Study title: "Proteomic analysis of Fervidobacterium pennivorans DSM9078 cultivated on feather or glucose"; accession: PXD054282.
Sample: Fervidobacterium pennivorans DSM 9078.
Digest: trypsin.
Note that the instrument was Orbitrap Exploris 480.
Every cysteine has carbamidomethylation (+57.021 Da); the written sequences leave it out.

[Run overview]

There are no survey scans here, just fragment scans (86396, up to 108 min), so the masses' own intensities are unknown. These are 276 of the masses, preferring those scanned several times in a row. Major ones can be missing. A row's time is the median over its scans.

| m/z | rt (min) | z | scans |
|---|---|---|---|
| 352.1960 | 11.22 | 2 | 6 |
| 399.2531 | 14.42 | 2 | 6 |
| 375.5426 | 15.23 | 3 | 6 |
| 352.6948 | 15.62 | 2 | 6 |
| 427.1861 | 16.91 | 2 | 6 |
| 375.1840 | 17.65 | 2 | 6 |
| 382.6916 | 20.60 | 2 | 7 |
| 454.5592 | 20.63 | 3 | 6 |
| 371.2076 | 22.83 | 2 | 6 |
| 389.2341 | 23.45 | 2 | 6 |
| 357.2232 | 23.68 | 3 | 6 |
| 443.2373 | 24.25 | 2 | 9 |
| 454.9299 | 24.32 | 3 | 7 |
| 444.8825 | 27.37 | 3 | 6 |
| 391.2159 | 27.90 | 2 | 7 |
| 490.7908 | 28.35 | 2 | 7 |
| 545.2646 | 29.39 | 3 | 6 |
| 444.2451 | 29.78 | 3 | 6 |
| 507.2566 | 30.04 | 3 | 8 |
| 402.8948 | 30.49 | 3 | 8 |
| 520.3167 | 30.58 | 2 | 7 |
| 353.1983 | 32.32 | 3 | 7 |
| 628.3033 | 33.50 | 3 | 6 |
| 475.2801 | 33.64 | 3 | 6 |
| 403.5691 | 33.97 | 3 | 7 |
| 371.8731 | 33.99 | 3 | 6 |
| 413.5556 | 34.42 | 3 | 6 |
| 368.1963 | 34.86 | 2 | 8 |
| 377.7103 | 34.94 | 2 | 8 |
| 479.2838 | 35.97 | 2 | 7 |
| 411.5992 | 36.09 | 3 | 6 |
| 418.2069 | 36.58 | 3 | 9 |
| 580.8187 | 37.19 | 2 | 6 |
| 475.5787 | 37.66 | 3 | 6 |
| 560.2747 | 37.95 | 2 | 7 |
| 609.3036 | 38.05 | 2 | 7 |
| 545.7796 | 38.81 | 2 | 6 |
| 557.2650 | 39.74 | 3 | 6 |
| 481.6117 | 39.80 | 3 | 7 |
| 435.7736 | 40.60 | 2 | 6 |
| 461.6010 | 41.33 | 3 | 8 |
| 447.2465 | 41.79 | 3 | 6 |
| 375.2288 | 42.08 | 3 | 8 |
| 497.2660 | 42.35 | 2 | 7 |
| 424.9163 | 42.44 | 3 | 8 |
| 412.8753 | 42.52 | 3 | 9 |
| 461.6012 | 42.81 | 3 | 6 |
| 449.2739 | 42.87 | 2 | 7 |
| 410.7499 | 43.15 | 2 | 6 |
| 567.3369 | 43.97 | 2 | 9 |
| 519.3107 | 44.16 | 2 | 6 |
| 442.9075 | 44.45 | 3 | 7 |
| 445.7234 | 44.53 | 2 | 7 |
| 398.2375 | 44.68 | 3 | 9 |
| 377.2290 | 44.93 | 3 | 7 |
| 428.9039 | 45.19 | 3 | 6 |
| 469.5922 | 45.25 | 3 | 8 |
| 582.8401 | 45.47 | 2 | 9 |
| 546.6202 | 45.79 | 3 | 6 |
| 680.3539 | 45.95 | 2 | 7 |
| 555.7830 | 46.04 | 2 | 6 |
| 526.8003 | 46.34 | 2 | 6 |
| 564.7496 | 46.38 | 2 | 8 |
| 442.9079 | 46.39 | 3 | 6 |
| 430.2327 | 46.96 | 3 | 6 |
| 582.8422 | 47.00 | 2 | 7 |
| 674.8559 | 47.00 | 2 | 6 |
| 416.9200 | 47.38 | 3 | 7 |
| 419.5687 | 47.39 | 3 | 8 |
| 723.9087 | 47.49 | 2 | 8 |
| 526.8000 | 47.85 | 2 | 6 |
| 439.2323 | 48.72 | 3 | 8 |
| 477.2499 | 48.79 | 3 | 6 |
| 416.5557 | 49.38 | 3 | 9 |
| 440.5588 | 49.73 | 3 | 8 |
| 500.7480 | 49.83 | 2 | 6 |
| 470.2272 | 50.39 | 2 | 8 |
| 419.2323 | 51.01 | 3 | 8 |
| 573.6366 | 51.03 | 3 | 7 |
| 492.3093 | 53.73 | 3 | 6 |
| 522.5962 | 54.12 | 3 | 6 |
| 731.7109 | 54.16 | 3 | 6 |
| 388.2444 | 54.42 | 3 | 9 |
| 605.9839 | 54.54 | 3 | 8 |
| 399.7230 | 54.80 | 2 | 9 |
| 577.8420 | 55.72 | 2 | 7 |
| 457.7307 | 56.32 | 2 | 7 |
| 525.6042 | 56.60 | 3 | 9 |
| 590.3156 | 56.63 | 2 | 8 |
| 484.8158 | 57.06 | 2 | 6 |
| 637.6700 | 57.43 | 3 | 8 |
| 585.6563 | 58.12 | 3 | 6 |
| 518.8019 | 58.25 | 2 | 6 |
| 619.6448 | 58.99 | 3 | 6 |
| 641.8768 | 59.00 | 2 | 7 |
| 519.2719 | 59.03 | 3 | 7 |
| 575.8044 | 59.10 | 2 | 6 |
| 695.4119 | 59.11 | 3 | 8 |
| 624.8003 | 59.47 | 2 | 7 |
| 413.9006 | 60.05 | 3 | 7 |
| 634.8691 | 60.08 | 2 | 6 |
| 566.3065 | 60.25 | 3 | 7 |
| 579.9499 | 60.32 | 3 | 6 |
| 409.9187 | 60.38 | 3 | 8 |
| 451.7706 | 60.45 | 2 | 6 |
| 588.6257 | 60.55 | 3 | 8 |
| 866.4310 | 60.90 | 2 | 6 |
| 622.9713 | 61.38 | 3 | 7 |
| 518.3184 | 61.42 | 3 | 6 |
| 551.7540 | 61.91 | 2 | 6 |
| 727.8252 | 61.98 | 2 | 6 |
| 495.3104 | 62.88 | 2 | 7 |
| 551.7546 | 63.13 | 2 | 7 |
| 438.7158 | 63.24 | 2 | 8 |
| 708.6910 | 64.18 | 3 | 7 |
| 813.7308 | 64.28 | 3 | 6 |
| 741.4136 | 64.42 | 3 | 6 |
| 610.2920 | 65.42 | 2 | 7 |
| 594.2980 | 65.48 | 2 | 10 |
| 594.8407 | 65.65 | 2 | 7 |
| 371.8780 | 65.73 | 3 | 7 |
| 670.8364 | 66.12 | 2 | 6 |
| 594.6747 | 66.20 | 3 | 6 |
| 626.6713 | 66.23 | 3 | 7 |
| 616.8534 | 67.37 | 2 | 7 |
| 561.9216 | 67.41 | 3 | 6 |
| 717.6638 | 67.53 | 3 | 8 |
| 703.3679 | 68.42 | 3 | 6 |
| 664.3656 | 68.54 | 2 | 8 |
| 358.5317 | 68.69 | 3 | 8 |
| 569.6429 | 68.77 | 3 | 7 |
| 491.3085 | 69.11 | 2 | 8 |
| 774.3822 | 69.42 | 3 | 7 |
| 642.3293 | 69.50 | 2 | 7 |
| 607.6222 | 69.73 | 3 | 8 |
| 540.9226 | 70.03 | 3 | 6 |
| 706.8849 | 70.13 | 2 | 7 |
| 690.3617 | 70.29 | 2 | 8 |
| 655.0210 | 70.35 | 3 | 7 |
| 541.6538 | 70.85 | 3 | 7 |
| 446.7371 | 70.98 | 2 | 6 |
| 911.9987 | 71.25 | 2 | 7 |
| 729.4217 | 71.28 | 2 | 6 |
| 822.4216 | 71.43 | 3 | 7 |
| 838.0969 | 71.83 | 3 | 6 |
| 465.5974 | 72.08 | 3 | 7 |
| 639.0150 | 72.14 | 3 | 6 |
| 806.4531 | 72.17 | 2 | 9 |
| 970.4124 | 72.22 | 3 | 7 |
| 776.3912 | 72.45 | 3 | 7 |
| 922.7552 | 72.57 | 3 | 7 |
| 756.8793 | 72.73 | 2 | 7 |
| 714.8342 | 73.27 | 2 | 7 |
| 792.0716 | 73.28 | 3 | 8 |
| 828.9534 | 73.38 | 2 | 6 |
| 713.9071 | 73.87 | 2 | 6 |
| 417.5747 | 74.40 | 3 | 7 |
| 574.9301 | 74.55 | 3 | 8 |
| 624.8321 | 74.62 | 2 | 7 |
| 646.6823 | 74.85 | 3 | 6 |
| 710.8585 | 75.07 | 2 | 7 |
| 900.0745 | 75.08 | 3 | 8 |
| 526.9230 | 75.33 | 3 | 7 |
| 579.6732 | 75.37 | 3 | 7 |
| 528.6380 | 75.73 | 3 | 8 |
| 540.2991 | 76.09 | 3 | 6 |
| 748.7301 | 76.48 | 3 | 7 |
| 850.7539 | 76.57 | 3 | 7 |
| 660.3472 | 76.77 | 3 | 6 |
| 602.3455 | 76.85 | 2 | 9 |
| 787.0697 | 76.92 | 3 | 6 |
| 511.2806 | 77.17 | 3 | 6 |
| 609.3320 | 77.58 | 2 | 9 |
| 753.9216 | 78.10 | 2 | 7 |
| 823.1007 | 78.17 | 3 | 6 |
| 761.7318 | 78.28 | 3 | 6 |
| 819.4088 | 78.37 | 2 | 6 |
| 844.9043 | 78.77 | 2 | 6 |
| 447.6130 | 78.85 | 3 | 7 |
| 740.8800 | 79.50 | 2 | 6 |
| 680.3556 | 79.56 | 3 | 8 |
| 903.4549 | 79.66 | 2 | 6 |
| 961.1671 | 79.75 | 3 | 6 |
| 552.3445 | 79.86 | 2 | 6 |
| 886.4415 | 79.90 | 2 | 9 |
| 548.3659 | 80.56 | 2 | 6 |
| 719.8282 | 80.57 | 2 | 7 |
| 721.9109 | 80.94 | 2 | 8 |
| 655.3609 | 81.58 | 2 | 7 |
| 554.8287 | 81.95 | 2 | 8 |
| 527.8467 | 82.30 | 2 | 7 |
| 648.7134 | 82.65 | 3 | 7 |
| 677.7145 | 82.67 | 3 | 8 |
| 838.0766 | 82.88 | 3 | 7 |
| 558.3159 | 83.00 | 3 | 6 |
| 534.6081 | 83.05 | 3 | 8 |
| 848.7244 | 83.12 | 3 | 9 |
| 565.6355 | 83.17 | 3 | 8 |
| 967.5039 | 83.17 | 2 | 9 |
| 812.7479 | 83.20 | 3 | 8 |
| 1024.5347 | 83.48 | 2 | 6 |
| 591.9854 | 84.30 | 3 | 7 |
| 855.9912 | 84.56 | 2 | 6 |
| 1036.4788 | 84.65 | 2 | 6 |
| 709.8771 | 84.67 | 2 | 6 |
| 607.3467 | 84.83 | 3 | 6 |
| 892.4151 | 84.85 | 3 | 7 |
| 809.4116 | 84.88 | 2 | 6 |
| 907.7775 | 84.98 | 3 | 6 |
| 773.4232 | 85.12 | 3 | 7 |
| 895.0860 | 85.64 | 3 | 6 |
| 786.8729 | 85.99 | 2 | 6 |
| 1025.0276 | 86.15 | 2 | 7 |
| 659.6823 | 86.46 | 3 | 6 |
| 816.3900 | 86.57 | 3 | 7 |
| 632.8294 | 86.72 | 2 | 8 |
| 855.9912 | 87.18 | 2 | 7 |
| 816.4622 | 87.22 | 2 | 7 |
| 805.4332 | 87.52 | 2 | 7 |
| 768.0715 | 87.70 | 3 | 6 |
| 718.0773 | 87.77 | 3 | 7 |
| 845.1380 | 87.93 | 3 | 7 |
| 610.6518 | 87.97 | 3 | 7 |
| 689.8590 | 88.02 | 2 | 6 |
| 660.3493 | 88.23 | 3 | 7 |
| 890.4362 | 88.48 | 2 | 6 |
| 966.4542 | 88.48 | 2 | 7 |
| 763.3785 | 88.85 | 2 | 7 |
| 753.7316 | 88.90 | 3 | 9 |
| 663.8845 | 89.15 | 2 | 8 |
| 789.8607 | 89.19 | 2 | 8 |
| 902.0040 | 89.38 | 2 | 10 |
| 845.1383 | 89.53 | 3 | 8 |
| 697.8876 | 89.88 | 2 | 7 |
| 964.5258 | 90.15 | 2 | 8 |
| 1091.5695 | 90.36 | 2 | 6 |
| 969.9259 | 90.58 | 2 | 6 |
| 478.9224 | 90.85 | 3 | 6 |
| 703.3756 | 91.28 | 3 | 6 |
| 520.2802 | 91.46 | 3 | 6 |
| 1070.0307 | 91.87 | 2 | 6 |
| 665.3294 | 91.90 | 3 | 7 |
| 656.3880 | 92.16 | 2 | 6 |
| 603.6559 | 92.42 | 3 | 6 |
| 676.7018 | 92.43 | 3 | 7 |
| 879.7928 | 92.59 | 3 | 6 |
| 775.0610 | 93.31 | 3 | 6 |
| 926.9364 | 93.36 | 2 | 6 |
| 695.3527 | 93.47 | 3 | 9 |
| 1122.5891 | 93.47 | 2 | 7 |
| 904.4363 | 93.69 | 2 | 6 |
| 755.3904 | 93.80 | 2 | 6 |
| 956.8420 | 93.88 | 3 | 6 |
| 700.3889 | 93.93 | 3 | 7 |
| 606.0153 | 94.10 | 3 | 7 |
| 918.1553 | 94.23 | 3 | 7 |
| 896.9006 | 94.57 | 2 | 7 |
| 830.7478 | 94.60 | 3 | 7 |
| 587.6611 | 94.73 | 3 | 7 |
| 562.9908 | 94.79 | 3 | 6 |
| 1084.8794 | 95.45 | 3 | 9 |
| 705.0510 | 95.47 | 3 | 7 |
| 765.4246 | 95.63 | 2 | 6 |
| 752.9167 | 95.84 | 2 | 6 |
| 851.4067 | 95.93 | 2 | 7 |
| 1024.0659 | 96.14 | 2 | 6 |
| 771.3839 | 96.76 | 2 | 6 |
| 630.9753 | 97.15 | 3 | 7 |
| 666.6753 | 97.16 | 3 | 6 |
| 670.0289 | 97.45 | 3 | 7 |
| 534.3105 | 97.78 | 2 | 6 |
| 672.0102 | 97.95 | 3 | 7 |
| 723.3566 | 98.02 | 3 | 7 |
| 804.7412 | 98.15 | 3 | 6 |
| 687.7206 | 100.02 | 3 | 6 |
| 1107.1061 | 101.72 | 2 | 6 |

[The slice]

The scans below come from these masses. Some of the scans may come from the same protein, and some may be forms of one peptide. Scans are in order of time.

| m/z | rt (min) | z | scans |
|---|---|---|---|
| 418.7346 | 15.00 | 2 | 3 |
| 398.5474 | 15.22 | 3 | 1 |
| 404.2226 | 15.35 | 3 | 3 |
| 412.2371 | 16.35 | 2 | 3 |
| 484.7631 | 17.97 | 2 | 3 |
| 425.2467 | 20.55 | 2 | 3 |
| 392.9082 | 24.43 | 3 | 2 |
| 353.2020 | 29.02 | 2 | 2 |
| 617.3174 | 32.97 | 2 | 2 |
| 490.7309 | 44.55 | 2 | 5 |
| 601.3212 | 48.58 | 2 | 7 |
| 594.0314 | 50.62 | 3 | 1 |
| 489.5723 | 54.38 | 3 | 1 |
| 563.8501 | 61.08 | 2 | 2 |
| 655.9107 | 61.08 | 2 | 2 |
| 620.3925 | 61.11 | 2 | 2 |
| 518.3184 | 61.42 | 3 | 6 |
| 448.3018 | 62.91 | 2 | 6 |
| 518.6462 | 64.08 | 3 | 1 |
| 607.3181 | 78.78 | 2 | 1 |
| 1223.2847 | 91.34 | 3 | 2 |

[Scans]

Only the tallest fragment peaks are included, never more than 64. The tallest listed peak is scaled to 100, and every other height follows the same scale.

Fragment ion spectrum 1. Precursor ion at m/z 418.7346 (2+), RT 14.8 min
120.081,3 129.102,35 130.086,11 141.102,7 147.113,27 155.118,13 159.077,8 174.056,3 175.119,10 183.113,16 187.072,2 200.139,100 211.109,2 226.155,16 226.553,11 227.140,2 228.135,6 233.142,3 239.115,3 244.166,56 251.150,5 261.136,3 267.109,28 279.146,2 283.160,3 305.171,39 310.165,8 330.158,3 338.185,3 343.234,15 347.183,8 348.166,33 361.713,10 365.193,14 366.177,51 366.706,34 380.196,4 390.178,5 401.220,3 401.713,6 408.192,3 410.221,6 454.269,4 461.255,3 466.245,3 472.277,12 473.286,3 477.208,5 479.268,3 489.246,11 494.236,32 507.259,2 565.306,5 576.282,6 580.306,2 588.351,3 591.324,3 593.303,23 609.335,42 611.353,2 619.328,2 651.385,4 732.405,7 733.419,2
Peptide candidates:
1. NIHEVPK (0.99)
Protein: Large ribosomal subunit protein uL5 (rplE, H9UD85)
Explained peaks: a2 200.139 | y2 244.166 | int HEV 366.177 | y5 609.335 | y5++ 305.171 | y1-H2O 129.102 | b3-NH3 348.166 | b4 494.236 | int HE 267.109 | y1 147.113 | b5 593.303 | y2-H2O 226.155 | y3 343.234 | b3 365.193 | y4 472.277 | y1-NH3 130.086 | y6++ 361.713 | b3-H2O 347.183 | b2 228.135 | b5-NH3 576.282 | precursor-NH3++ 410.221 | b4-NH3 477.208 | a5 565.306 | int IH 251.150 | y4-H2O 454.269 | int HE-CO 239.115 | y5-H2O 591.324 | y2-NH3 227.140 | b2-NH3 211.109

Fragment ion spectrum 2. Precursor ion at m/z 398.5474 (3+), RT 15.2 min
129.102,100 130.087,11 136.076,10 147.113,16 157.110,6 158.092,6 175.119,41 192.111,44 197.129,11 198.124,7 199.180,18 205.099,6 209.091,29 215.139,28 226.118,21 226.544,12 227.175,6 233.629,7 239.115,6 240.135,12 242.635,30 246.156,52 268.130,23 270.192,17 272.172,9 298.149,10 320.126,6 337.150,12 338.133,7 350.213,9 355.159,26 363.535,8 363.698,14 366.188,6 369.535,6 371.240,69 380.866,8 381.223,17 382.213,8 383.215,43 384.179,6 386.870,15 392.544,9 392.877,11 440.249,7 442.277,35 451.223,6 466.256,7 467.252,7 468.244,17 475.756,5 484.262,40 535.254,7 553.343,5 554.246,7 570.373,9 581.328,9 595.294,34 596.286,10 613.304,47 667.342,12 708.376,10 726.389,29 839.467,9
Peptide candidates:
1. N(-17.03)KEIIETHAR (0.75)
Protein: Large ribosomal subunit protein uL5 (rplE, H9UD85), if the peptide is right
Explained peaks: y2 246.156 | y5 613.304 | y3++ 192.111 | y3 383.215 | y1 175.119 | y4 484.262 | y5-H2O 595.294 | y4++ 242.635 | y6 726.389 | b2-NH3 209.091 | b3 355.159 | b2 226.118 | int II-CO 199.180 | b4 468.244 | y6++ 363.698 | b3-H2O 337.150 | precursor-H2O+++ M+1 392.877 | y5-H2O++ 298.149 | y6-H2O 708.376 | precursor-H2O+++ 392.544 | b5 581.328 | y7 839.467 | b3-NH3 338.133 | a2 198.124 | a4 440.249 | y4-H2O++ 233.629 | y4-H2O 466.256 | y3-NH3 366.188 | y1-H2O 157.110 | int TH 239.115 | y1-NH3 158.092 | b4-NH3 451.223 | int II 227.175 | y8-H2O++ 475.756

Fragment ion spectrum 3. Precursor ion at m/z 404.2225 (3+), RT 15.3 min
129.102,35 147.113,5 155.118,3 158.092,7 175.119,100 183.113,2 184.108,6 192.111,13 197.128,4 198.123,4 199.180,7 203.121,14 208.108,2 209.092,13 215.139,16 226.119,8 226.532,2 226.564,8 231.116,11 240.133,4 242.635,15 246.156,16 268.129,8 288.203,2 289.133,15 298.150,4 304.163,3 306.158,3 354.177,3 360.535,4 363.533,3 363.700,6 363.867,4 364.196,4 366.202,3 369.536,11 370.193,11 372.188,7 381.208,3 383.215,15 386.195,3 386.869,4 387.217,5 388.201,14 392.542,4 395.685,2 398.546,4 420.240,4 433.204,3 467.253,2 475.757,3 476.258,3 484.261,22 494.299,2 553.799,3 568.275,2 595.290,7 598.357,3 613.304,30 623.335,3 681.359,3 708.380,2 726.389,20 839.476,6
Peptide candidates:
1. NKEIIETHAR (0.98)
Protein: Large ribosomal subunit protein uL5 (rplE, H9UD85)
Explained peaks: y1 175.119 | y5 613.304 | y4 484.261 | y6 726.389 | y2 246.156 | y3 383.215 | y4++ 242.635 | y3++ 192.111 | b2-NH3 226.119 | b3 372.188 | y5-H2O 595.290 | y1-NH3 158.092 | y6++ 363.700 | y7 839.476 | precursor-NH3+++ 398.546 | y5-H2O++ 298.150 | y7++ 420.240 | y8-H2O++ M+1 476.258 | b5 598.357 | y8-H2O++ 475.757 | b3-H2O 354.177 | y6-H2O 708.380

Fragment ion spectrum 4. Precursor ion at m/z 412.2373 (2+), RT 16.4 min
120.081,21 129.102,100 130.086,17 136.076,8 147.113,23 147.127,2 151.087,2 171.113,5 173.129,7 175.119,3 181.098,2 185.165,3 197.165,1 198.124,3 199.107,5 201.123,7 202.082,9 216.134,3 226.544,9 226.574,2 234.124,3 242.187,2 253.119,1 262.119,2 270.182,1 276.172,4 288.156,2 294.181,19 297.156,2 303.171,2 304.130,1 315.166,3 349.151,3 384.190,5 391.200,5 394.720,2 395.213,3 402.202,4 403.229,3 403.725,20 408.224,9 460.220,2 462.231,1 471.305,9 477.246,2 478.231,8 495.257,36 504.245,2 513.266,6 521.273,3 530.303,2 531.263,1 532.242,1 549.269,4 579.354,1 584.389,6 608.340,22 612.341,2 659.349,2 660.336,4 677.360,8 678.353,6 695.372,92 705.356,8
Peptide candidates:
1. KSISNFK (0.99)
Protein: Large ribosomal subunit protein uL5 (rplE, H9UD85)
Explained peaks: y1-H2O 129.102 | y6 695.372 | y4 495.257 | y1 147.113 | y5 608.340 | imm F 120.081 | precursor-NH3++ 403.725 | y2 294.181 | y1-NH3 130.086 | y3 408.224 | int SN 202.082 | y4-NH3 478.231 | b6 677.360 | int SI 201.123 | int SI-CO 173.129 | b5-NH3 513.266 | b2-NH3 199.107 | y3-NH3 391.200 | y2-H2O 276.172 | b6-NH3 660.336 | b2-H2O 198.124 | int NF-CO 234.124 | b2 216.134 | int ISN 315.166 | int SNF 349.151 | precursor-H2O++ 403.229 | int SIS 288.156 | y4-H2O 477.246 | b6-H2O 659.349 | int NF 262.119 | int ISN-H2O 297.156 | int ISNF 462.231

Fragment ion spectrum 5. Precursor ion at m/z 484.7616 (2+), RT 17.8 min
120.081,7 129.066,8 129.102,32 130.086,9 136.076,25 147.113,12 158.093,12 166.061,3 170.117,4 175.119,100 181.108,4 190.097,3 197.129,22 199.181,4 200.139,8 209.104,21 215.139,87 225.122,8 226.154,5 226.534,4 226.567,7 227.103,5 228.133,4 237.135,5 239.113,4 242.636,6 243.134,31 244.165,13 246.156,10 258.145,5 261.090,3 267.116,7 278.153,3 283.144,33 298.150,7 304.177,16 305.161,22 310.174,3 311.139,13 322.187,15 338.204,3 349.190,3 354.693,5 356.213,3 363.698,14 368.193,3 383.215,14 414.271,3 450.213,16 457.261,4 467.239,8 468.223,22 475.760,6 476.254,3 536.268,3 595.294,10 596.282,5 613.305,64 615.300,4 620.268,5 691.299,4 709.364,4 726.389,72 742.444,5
Compared with scan 3, this peptide measures about 242.14 Da lighter. Recurring here: that scan's y1, y2, y3, y4++, y5, y6 and y6++.
Peptide candidates:
1. EIIETHAR (0.99)
Protein: Large ribosomal subunit protein uL5 (rplE, H9UD85)
Explained peaks: y1 175.119 | a2 215.139 | y6 726.389 | y5 613.305 | b2 243.134 | int HA 209.104 | y6++ 363.698 | y3 383.215 | y1-NH3 158.093 | y5-H2O 595.294 | y2 246.156 | b2-H2O 225.122 | y4-NH3 467.239 | y5-H2O++ 298.150 | y4++ 242.636 | precursor-H2O++ 475.760 | y5-NH3 596.282 | y6-H2O++ 354.693 | y6-NH3 709.364 | int TH 239.113 | int HA-CO 181.108 | b3-H2O 338.204 | precursor-NH3++ 476.254

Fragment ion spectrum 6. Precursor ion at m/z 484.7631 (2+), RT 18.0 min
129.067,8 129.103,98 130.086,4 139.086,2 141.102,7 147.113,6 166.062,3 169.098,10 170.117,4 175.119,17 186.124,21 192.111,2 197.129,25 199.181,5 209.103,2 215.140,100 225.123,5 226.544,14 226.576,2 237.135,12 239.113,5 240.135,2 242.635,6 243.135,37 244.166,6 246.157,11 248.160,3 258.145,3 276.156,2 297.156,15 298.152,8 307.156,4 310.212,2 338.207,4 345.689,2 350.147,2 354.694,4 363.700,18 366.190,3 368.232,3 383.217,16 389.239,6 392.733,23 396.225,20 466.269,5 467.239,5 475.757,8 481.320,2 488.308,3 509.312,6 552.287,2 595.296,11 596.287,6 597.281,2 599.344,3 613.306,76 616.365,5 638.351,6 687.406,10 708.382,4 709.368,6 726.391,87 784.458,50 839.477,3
Same precursor as scan 5 and at about the same time. The peaks in common include that scan's b2, y1, y2, y3, y4++, y5, y6 and y6++.
Peptide candidates:
1. EIIETHAR (0.99)
Protein: Large ribosomal subunit protein uL5 (rplE, H9UD85)
Explained peaks: a2 215.140 | y6 726.391 | y5 613.306 | b2 243.135 | y6++ 363.700 | y1 175.119 | y3 383.217 | y2 246.157 | y5-H2O 595.296 | y5-H2O++ 298.152 | precursor-H2O++ 475.757 | y4++ 242.635 | y6-NH3 709.368 | b2-H2O 225.123 | y4-NH3 467.239 | int TH 239.113 | y5++ 307.156 | b3-H2O 338.207 | y6-H2O++ 354.694 | y6-H2O 708.382 | y3-NH3 366.190 | y7 839.477 | int HA 209.103

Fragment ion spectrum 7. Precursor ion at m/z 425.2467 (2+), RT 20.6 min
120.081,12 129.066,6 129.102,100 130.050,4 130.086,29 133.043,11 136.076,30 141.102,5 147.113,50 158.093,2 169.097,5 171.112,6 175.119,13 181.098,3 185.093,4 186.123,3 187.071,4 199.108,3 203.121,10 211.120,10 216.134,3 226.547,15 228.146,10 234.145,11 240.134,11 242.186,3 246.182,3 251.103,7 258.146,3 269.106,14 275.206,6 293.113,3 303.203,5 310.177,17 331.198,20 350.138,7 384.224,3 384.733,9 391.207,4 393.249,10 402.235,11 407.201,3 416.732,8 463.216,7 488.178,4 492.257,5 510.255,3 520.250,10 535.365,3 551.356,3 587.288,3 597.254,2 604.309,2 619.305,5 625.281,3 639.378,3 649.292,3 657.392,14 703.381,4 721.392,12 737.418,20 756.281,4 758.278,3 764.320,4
Peptide candidates:
1. KGM(+15.99)TIGVK (0.99)
Protein: Large ribosomal subunit protein uL5 (rplE, H9UD85)
Explained peaks: y1-H2O 129.102 | y1 147.113 | y1-NH3 130.086 | y7-CH4SO 657.392 | y7 721.392 | precursor-CH4SO++ 393.249 | precursor-NH3++ 416.732 | b2-NH3 169.097 | y3 303.203 | b7 703.381 | b2 186.123 | b7-CH4SO 639.378 | b6-NH3 587.288 | y2 246.182 | b6 604.309

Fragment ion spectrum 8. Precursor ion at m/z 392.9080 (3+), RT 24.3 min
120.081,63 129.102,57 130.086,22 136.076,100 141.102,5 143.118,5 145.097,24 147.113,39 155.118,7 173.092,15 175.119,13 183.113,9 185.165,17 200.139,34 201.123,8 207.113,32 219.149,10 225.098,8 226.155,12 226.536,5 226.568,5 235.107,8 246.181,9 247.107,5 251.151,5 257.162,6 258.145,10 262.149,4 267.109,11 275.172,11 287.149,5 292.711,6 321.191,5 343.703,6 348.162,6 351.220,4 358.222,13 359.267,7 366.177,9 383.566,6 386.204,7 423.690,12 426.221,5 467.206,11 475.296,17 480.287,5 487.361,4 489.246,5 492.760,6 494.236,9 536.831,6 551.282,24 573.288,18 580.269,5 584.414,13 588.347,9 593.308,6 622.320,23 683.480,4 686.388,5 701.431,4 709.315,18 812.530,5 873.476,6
Against scan 1, this peptide measures about 340.25 Da heavier. Shared peaks include scan 1's b4, b5 and y1. Moved by the same mass, divided by the ion's charge: that scan's y2 to 584.414 (y5 here), y3 to 683.480 (y6 here), y4 to 812.530 (y7 here), y5++ to 475.296 (y8++ here).
Peptide candidates:
1. NIHEVPKLVK (0.99)
Protein: Large ribosomal subunit protein uL5 (rplE, H9UD85)
Explained peaks: y1-H2O 129.102 | y1 147.113 | a2 200.139 | y1-NH3 130.086 | y8++ 475.296 | y5 584.414 | y2 246.181 | int HEV 366.177 | b4 494.236 | y3 359.267 | y5++ 292.711 | b5 593.308 | y7 812.530 | y6 683.480 | y4 487.361

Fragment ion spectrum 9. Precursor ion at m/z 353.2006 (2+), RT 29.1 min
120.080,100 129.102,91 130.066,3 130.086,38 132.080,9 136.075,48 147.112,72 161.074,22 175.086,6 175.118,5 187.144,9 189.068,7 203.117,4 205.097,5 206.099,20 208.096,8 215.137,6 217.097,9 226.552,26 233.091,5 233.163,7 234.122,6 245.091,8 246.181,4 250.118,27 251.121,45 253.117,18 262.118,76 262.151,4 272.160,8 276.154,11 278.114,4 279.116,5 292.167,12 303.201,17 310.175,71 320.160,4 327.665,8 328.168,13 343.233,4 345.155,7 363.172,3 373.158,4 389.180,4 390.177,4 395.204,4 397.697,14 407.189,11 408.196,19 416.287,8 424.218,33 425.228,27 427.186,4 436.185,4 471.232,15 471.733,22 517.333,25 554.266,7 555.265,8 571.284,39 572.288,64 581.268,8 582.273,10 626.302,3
Compared with scan 7, this peptide measures about 144.09 Da lighter. Recurring here: scan 7's y1, y2 and y3.
Peptide candidates:
1. GMTIGVK (0.99)
Protein: Large ribosomal subunit protein uL5 (rplE, H9UD85)
Explained peaks: y1-H2O 129.102 | a3 262.118 | y1 147.112 | y1-NH3 130.086 | y5 517.333 | a2 161.074 | y3 303.201 | y4 416.287 | int TIG 272.160 | b2 189.068 | y2 246.181

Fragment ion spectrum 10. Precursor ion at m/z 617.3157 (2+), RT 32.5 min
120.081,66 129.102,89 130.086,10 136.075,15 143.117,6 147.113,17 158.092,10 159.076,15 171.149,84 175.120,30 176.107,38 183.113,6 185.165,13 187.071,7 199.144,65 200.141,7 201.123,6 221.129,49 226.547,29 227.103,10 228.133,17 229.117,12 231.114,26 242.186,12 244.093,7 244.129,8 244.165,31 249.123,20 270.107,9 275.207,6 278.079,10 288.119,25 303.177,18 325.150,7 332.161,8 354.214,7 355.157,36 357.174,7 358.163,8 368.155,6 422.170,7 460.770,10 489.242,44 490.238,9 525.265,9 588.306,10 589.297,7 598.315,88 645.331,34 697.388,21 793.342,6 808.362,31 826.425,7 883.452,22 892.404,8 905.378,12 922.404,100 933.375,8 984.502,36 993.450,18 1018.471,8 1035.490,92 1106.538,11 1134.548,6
Peptide candidates:
1. VVINM(+31.99)GVGEGAR (0.90)
Protein: Large ribosomal subunit protein uL5 (rplE, H9UD85)
Explained peaks: y9 922.404 | y10 1035.490 | a2 171.149 | b2 199.144 | y5 489.242 | y7 645.331 | y8 808.362 | y1 175.120 | y3 303.177 | y9-NH3 905.378 | y1-NH3 158.092 | y6 588.306 | y10-NH3 1018.471 | b5 589.297 | int GEG 244.093 | y11 1134.548

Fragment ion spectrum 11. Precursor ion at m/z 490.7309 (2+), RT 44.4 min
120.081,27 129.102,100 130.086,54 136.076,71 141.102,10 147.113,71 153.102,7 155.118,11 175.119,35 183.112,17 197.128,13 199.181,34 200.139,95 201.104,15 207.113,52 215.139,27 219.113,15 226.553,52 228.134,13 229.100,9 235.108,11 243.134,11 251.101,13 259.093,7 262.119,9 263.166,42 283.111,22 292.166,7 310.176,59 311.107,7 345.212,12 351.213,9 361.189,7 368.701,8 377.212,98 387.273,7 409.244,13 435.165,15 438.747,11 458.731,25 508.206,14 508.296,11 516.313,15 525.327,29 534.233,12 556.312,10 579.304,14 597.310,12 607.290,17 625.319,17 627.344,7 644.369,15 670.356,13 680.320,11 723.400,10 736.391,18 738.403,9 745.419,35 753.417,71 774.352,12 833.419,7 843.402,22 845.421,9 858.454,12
Peptide candidates:
1. M(+15.99)YNFVYK (0.99)
Protein: Large ribosomal subunit protein uL5 (rplE, H9UD85)
Explained peaks: y1-H2O 129.102 | imm Y 136.076 | y1 147.113 | y2 310.176 | y1-NH3 130.086 | imm F 120.081 | precursor-CH4SO++ 458.731 | a2 283.111 | b5-CH4SO 607.290 | y5 670.356 | y3 409.244 | y4 556.312 | int NFV 361.189 | y6 833.419 | y2-H2O 292.166 | b2 311.107

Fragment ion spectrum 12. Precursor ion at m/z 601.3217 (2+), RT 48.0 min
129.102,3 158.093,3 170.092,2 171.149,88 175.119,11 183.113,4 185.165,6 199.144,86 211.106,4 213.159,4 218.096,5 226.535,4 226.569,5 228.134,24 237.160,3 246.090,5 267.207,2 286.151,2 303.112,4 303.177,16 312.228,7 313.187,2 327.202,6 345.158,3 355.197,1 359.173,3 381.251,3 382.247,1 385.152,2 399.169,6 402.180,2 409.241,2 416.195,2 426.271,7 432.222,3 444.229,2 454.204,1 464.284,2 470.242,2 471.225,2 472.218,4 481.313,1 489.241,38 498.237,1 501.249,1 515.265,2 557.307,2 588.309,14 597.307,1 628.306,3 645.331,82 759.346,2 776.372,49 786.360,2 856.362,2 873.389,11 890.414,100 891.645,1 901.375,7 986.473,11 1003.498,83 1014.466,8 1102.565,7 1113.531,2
Relative to scan 10, this peptide measures about 31.99 Da lighter. The peaks in common include scan 10's b2, y1, y3, y5, y6 and y7. Shifted by that mass: scan 10's b5 to 557.307, y8 to 776.372, y9 to 890.414, y10 to 1003.498, y11 to 1102.565.
Peptide candidates:
1. VVINMGVGEGAR (0.99)
Protein: Large ribosomal subunit protein uL5 (rplE, H9UD85)
Explained peaks: y9 890.414 | a2 171.149 | b2 199.144 | y10 1003.498 | y7 645.331 | y8 776.372 | y5 489.241 | int IN 228.134 | y3 303.177 | y6 588.309 | y10-NH3 986.473 | y1 175.119 | y9-NH3 873.389 | b4 426.271 | y11 1102.565 | b3 312.228 | int VIN 327.202 | int VI-CO 185.165 | int NM 246.090 | int NM-CO 218.096 | int NMG 303.112 | int VI 213.159 | y5-NH3 472.218 | y4 432.222 | int INM 359.173 | int MGVG 345.158 | y7-NH3 628.306 | y1-NH3 158.093 | int NMGV 402.180 | y3-NH3 286.151 | b5 557.307 | b4-NH3 409.241 | int INMG 416.195 | y8-NH3 759.346 | b6-NH3 597.307

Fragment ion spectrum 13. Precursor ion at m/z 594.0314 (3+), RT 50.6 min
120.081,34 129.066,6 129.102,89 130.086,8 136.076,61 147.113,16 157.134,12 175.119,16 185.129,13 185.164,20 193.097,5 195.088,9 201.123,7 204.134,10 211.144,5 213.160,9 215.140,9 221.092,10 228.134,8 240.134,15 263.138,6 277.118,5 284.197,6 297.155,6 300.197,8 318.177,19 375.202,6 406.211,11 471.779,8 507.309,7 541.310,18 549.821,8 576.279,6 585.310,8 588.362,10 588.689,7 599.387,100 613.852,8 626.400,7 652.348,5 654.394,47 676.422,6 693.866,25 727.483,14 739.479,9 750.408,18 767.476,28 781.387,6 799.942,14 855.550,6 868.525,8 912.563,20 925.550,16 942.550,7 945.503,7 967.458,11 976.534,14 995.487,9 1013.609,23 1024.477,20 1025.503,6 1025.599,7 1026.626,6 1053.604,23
Peptide candidates:
1. ARELALITGQKPLITR (0.99)
Protein: Large ribosomal subunit protein uL5 (rplE, H9UD85)
Explained peaks: y5 599.387 | b6 654.394 | b7 767.476 | b10 1053.604 | y9 1013.609 | y8 912.563 | b5 541.310 | b9 925.550 | y1 175.119 | y6 727.483 | precursor-NH3+++ 588.362 | a7 739.479 | y5++ 300.197 | b8 868.525 | y9++ 507.309 | a6 626.400

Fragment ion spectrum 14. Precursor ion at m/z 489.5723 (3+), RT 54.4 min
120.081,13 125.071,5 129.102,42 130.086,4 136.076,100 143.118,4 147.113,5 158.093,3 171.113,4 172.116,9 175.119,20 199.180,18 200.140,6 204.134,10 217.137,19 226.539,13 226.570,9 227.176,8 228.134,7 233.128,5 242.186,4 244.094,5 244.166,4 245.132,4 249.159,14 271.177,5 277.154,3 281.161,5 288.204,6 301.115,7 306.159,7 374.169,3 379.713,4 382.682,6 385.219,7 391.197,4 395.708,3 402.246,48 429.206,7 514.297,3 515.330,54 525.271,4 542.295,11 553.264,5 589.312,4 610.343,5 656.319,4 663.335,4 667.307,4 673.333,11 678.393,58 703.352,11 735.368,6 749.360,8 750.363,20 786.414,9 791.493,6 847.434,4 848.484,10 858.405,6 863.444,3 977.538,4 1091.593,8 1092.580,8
Peptide candidates:
1. DFRGLNPNSFDGK (0.90)
Protein: Large ribosomal subunit protein uL5 (rplE, H9UD85)
Explained peaks: y1-H2O 129.102 | imm F 120.081 | b6 703.352 | y2 204.134 | y7++ 382.682 | y5 553.264 | y1 147.113 | b5 589.312 | y1-NH3 130.086 | y6 667.307 | y7-NH3++ 374.169

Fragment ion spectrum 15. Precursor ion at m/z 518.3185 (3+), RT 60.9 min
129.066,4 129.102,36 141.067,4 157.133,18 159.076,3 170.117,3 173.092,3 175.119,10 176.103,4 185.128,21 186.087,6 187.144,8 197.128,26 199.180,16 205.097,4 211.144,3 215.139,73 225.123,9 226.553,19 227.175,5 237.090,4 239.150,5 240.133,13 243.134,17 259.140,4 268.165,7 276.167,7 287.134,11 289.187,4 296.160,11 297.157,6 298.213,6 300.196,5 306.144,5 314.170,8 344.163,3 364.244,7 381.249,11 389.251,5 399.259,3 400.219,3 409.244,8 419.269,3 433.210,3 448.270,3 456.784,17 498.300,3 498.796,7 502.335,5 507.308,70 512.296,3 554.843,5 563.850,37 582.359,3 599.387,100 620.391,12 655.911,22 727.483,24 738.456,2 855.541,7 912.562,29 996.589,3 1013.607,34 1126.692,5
Compared with scan 13, this peptide measures about 227.14 Da lighter. Shared peaks include scan 13's y1, y5, y5++, y6, y8, y9 and y9++. Shifted by that mass: that scan's b5 to 314.170 (b3 here).
Peptide candidates:
1. ELALITGQKPLITR (0.99)
Protein: Large ribosomal subunit protein uL5 (rplE, H9UD85)
Explained peaks: y5 599.387 | a2 215.139 | y9++ 507.308 | y10++ 563.850 | y9 1013.607 | y8 912.562 | y6 727.483 | y12++ 655.911 | int LA 185.128 | int LA-CO 157.133 | y8++ 456.784 | b2 243.134 | int LI-CO 199.180 | y11++ 620.391 | int TGQ 287.134 | b3-H2O 296.160 | y1 175.119 | b2-H2O 225.123 | b3 314.170 | b4-H2O 409.244 | y9-NH3++ 498.796 | y6++ 364.244 | y7 855.541 | y2 276.167 | int GQ 186.087 | int LAL 298.213 | y10 1126.692 | y3 389.251 | y5++ 300.196 | int LI 227.175 | y4 502.335 | y10-H2O++ 554.843 | int TG-H2O 141.067 | y2-NH3 259.140 | y9-H2O++ 498.300 | int TG 159.076 | y7-H2O++ 419.269 | int ITGQ 400.219 | int PL 211.144 | y9-NH3 996.589 | int ALIT 399.259 | y8-NH3++ 448.270 | y5-NH3 582.359

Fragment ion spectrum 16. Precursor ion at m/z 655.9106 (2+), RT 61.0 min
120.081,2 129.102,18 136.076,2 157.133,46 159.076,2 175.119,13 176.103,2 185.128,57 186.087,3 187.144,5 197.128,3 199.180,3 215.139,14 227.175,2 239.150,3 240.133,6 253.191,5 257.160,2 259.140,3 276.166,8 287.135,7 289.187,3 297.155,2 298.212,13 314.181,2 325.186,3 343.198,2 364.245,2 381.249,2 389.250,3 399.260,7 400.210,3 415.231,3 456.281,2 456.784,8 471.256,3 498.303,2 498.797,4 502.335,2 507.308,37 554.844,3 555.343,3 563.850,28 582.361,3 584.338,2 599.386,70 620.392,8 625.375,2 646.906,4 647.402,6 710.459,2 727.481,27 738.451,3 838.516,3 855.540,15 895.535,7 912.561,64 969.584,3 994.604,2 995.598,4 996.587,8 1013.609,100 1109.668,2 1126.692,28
Compared with scan 15, the neutral mass is about 242.13 Da lighter. The peaks in common include scan 15's y7, y8, y8++, y9, y9++, y10, y10++ and y11++.
Peptide candidates:
1. ALITGQKPLITR (0.99)
Protein: Large ribosomal subunit protein uL5 (rplE, H9UD85)
Explained peaks: y9 1013.609 | y5 599.386 | y8 912.561 | b2 185.128 | a2 157.133 | y9++ 507.308 | y10++ 563.850 | y10 1126.692 | y6 727.481 | y7 855.540 | int IT 215.139 | b3 298.212 | y1 175.119 | y8++ 456.784 | y9-NH3 996.587 | y2 276.166 | y11++ 620.392 | int TGQ 287.135 | b4 399.260 | y8-NH3 895.535 | precursor-NH3++ 647.402 | int IT-CO 187.144 | precursor-H2O++ 646.906 | y9-H2O 995.598 | y9-NH3++ 498.797 | y10-H2O++ M+1 555.343 | int TGQK 415.231 | int LI-CO 199.180 | y3 389.250 | y10-H2O++ 554.844 | y5-NH3 582.361 | int GQ 186.087 | y2-NH3 259.140 | y7-NH3 838.516 | int IT-H2O 197.128 | y9-H2O++ 498.303 | int TG 159.076 | y6++ 364.245 | int QK 257.160 | y10-NH3 1109.668 | int LI 227.175 | y4 502.335 | b6 584.338 | b4-H2O 381.249 | int GQK 314.181 | y6-NH3 710.459 | b5 456.281

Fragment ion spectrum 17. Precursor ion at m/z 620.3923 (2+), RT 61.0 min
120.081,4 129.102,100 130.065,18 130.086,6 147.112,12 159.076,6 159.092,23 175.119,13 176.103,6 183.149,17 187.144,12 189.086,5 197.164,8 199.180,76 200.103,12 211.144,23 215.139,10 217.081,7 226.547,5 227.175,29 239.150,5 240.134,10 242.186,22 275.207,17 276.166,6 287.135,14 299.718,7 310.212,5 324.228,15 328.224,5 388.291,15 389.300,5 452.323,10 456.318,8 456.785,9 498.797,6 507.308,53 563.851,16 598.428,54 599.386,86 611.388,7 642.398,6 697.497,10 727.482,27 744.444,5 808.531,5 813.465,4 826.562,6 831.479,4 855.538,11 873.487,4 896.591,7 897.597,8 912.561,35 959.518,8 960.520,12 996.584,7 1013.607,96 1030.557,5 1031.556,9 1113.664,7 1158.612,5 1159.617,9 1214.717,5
Compared with scan 16, the neutral mass is about 71.04 Da lighter. Shared peaks include that scan's y5, y6, y7, y8, y8++, y9, y9++ and y10++. Moved by the same mass: that scan's b3 to 227.175 (b2 here), b4 to 328.224 (b3 here).
Peptide candidates:
1. LITGQKPLITR (0.99)
Protein: Large ribosomal subunit protein uL5 (rplE, H9UD85)
Explained peaks: y9 1013.607 | y5 599.386 | a2 199.180 | y9++ 507.308 | y8 912.561 | b2 227.175 | y6 727.482 | int PL 211.144 | int PL-CO 183.149 | y10++ 563.851 | int PLI 324.228 | int TGQ 287.135 | y1 175.119 | int IT-CO 187.144 | y7 855.538 | int IT 215.139 | int KPLI 452.323 | y8++ 456.785 | y9-NH3 996.584 | precursor-H2O++ 611.388 | y9-NH3++ 498.797 | int TG 159.076 | y2 276.166 | b3-H2O 310.212 | b3 328.224

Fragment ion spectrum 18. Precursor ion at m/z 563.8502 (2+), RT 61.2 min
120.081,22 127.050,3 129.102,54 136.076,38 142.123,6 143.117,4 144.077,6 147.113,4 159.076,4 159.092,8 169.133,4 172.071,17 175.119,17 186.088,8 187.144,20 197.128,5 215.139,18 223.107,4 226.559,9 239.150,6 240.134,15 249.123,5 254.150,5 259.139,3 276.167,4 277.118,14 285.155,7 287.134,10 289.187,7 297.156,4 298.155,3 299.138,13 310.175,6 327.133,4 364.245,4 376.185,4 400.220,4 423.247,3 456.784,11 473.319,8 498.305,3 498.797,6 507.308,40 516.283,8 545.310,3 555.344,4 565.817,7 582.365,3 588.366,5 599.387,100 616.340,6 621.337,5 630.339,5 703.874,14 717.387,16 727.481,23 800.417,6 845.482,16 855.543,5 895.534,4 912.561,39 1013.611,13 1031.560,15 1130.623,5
Against scan 17, this peptide measures about 113.08 Da lighter. Recurring here: that scan's y2, y5, y6, y7, y8, y8++, y9 and y9++. Moved by the same mass: scan 17's b3 to 215.139 (b2 here).
Peptide candidates:
1. ITGQKPLITR (0.99)
Protein: Large ribosomal subunit protein uL5 (rplE, H9UD85)
Explained peaks: y5 599.387 | y9++ 507.308 | y8 912.561 | y6 727.481 | a2 187.144 | b2 215.139 | y1 175.119 | y9 1013.611 | y8++ 456.784 | int TGQ 287.134 | int GQ 186.088 | y9-NH3++ 498.797 | y7 855.543 | b2-H2O 197.128 | b3-H2O 254.150 | y6++ 364.245 | y2 276.167 | y8-NH3 895.534 | b4 400.220 | int TG 159.076 | y2-NH3 259.139 | y5-NH3 582.365 | y9-H2O++ 498.305

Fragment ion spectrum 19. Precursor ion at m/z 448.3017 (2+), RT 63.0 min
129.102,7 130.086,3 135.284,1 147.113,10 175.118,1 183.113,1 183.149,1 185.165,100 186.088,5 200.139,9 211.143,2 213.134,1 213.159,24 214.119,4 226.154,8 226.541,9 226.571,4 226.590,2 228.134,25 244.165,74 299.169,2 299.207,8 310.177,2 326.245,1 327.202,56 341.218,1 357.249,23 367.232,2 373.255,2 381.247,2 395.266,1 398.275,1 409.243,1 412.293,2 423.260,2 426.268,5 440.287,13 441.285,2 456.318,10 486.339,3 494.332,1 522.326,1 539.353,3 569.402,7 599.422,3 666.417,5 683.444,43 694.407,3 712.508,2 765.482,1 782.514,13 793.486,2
Peptide candidates:
1. LVNLVLPK (0.99)
Protein: Large ribosomal subunit protein uL5 (rplE, H9UD85)
Explained peaks: a2 185.165 | y2 244.165 | b3 327.202 | y6 683.444 | int NL 228.134 | b2 213.159 | y3 357.249 | y7 782.514 | b4 440.287 | y4 456.318 | y1 147.113 | int NL-CO 200.139 | y2-H2O 226.154 | a3 299.207 | y5 569.402 | y1-H2O 129.102 | int VNLV 426.268 | y6-NH3 666.417 | int VN 214.119 | b5 539.353 | y1-NH3 130.086 | a4 412.293 | b4-NH3 423.260 | int LP 211.143 | b3-NH3 310.177 | y7-NH3 765.482 | int LVL 326.245 | b5-NH3 522.326 | int LP-CO 183.149

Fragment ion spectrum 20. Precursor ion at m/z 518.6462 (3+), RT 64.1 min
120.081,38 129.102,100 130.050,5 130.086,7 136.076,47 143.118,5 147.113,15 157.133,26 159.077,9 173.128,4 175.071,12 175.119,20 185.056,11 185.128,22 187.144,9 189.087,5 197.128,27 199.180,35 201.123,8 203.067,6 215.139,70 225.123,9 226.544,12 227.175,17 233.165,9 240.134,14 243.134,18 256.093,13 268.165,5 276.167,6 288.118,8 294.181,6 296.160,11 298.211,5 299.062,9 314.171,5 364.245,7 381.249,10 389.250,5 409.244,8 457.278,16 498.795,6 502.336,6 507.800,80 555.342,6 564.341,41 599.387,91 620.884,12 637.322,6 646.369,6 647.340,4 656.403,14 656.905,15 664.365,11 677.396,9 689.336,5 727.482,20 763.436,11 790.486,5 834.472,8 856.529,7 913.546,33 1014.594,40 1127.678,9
Relative to scan 15, the neutral mass is about 0.98 Da heavier. Recurring here: that scan's b3, y1, y2, y3, y4, y5, y6 and y6++. Moved by the same mass, divided by the ion's charge: scan 15's y7 to 856.529, y8 to 913.546, y8++ to 457.278, y9 to 1014.594, y9++ to 507.800.
Peptide candidates:
1. ELALITGQ(+0.98)KPLITR (0.99)
Protein: Large ribosomal subunit protein uL5 (rplE, H9UD85)
Explained peaks: y5 599.387 | y9++ 507.800 | a2 215.139 | y10++ 564.341 | y9 1014.594 | int LI-CO 199.180 | y8 913.546 | int LA-CO 157.133 | int LA 185.128 | y1 175.119 | y6 727.482 | b2 243.134 | int LI 227.175 | y8++ 457.278 | y12++ M+1 656.905 | y12++ 656.403 | y11++ 620.884 | b3-H2O 296.160 | int TG 159.077 | b2-H2O 225.123 | y10 1127.678 | b4-H2O 409.244 | int TGQ(+0.98) 288.118 | y6++ 364.245 | y7 856.529 | y9-H2O++ 498.795 | y2 276.167 | y10-H2O++ 555.342 | y4 502.336 | y3 389.250 | b3 314.171 | int LAL 298.211

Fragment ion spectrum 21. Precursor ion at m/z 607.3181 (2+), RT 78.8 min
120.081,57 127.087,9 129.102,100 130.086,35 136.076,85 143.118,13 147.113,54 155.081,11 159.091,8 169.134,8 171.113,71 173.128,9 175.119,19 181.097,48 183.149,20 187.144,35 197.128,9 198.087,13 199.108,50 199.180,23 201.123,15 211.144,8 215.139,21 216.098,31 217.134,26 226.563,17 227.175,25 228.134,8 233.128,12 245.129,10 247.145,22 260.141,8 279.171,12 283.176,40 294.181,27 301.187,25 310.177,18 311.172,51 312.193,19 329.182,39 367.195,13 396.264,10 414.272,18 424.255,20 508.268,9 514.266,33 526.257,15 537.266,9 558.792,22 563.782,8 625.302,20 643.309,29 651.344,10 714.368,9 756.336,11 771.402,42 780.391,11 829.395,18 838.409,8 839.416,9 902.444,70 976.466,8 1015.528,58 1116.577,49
Peptide candidates:
1. PTLMKEFGYK (0.99)
Protein: Large ribosomal subunit protein uL5 (rplE, H9UD85)
Explained peaks: y1-H2O 129.102 | imm Y 136.076 | a2 171.113 | y7 902.444 | y8 1015.528 | imm F 120.081 | y1 147.113 | b2 199.108 | y9 1116.577 | b2-H2O 181.097 | y6 771.402 | int TL-CO 187.144 | y1-NH3 130.086 | y4 514.266 | y5 643.309 | b3-H2O 294.181 | y9++ 558.792 | int TL 215.139 | y5-H2O 625.302 | b3 312.193 | y2 310.177 | y3 367.195 | y8++ 508.268 | int TL-H2O 197.128 | int MK 260.141

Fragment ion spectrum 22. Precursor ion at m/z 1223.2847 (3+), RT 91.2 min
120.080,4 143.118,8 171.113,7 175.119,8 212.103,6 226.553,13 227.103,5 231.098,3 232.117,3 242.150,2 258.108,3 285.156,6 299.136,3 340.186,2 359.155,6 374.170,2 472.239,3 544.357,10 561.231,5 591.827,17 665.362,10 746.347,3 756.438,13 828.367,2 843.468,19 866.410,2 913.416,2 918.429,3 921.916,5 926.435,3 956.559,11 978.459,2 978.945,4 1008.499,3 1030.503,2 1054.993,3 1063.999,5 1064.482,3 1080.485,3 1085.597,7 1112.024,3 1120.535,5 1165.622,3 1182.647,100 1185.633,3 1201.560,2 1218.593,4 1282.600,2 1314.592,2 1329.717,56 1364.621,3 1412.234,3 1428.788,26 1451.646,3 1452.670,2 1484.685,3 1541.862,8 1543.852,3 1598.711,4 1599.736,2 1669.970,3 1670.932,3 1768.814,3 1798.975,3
Peptide candidates:
1. GLNPNSFDGKGNYSFGLTEQLVFPEISPDQIKR (0.99)
Protein: Large ribosomal subunit protein uL5 (rplE, H9UD85)
Explained peaks: y10 1182.647 | y11 1329.717 | y12 1428.788 | y7 843.468 | y10++ 591.827 | y6 756.438 | y8 956.559 | y11++ 665.362 | y4 544.357 | a2 143.118 | y1 175.119 | y13 1541.862 | b2 171.113 | y9 1085.597 | int NP 212.103 | int TEQ 359.155 | b3 285.156 | int PNSFD 561.231 | int PE 227.103 | b20++ 1063.999 | b21++ 1120.535 | b15 1598.711 | imm F 120.080 | b18-H2O++ 926.435 | b17 1768.814 | b14 1451.646 | int LTEQ 472.239 | b13 1364.621 | int TE 231.098 | int PNS 299.136 | y25++ 1412.234 | b21-NH3++ 1112.024 | int EQ 258.108 | y10-NH3 1165.622 | y15 1798.975 | b20-H2O++ 1054.993 | int QL 242.150 | b16++ 828.367 | b12 1201.560 | int PEI 340.186 | b10 1030.503 | int FPE 374.170

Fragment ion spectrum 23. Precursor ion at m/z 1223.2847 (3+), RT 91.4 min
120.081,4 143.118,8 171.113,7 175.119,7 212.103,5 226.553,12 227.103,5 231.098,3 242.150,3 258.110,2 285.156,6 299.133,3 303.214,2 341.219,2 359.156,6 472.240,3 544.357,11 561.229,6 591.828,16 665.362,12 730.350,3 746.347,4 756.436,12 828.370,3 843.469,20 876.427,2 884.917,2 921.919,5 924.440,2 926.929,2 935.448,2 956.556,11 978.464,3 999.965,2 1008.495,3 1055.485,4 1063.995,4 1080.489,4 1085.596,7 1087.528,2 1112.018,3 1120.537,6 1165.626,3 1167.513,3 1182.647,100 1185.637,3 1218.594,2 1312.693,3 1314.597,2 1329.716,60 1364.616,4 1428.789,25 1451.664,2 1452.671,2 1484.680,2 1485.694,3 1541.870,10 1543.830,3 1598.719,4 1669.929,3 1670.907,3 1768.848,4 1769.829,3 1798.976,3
The same precursor as scan 22 and at about the same time. Recurring here: that scan's y9, y10, y10++, y11, y11++, y12, y13 and y15.
Peptide candidates:
1. GLNPNSFDGKGNYSFGLTEQLVFPEISPDQIKR (0.99)
Protein: Large ribosomal subunit protein uL5 (rplE, H9UD85)
Explained peaks: y10 1182.647 | y11 1329.716 | y12 1428.789 | y7 843.469 | y10++ 591.828 | y11++ 665.362 | y6 756.436 | y4 544.357 | y8 956.556 | y13 1541.870 | a2 143.118 | y1 175.119 | b2 171.113 | y9 1085.596 | b3 285.156 | int TEQ 359.156 | int PNSFD 561.229 | b21++ 1120.537 | int PE 227.103 | int NP 212.103 | b20++ 1063.995 | imm F 120.081 | b15 1598.719 | b13 1364.616 | b20-NH3++ 1055.485 | int LTEQ 472.240 | y14 1669.929 | y10-NH3 1165.626 | int TE 231.098 | b21-NH3++ 1112.018 | b16++ 828.370 | y11-NH3 1312.693 | int QL 242.150 | y15 1798.976 | b7 730.350 | int PNS 299.133 | int EQ 258.110 | b14 M+1 1452.671 | b11 1087.528 | b17++ 884.917 | y2 303.214 | b18-NH3++ 926.929 | b14 1451.664 | int QLV 341.219 | b18++ 935.448 | b19++ 999.965

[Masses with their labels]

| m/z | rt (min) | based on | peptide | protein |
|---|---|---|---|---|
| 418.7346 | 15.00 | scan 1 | NIHEVPK | rplE |
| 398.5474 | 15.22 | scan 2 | N(-17.03)KEIIETHAR (uncertain) | rplE, if the peptide is right |
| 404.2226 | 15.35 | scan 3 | NKEIIETHAR | rplE |
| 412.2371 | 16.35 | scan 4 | KSISNFK | rplE |
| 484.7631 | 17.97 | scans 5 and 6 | EIIETHAR | rplE |
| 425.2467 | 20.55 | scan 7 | KGM(+15.99)TIGVK | rplE |
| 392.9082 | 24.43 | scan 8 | NIHEVPKLVK | rplE |
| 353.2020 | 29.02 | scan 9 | GMTIGVK | rplE |
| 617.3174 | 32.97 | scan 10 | VVINM(+31.99)GVGEGAR | rplE |
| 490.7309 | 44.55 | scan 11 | M(+15.99)YNFVYK | rplE |
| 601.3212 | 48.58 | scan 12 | VVINMGVGEGAR | rplE |
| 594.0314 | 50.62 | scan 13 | ARELALITGQKPLITR | rplE |
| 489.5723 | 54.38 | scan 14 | DFRGLNPNSFDGK | rplE |
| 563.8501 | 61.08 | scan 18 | ITGQKPLITR | rplE |
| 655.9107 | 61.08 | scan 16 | ALITGQKPLITR | rplE |
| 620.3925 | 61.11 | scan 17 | LITGQKPLITR | rplE |
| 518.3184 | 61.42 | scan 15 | ELALITGQKPLITR | rplE |
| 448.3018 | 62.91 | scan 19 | LVNLVLPK | rplE |
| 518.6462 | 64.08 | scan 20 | ELALITGQ(+0.98)KPLITR | rplE |
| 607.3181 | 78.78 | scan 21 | PTLMKEFGYK | rplE |
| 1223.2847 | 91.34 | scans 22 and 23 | GLNPNSFDGKGNYSFGLTEQLVFPEISPDQIKR | rplE |

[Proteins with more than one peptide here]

- Scans 1, 3, 4, 5, 6, 7, 8, 9, 10, 11, 12, 13, 14, 15, 16, 17, 18, 19, 20, 21, 22 and 23: 18 peptides of Large ribosomal subunit protein uL5 (rplE, H9UD85). These scans cover residues 18-73, 76-82, 85-92, 100-114 and 117-152 of its 184 residues. Scan 2 may belong here too.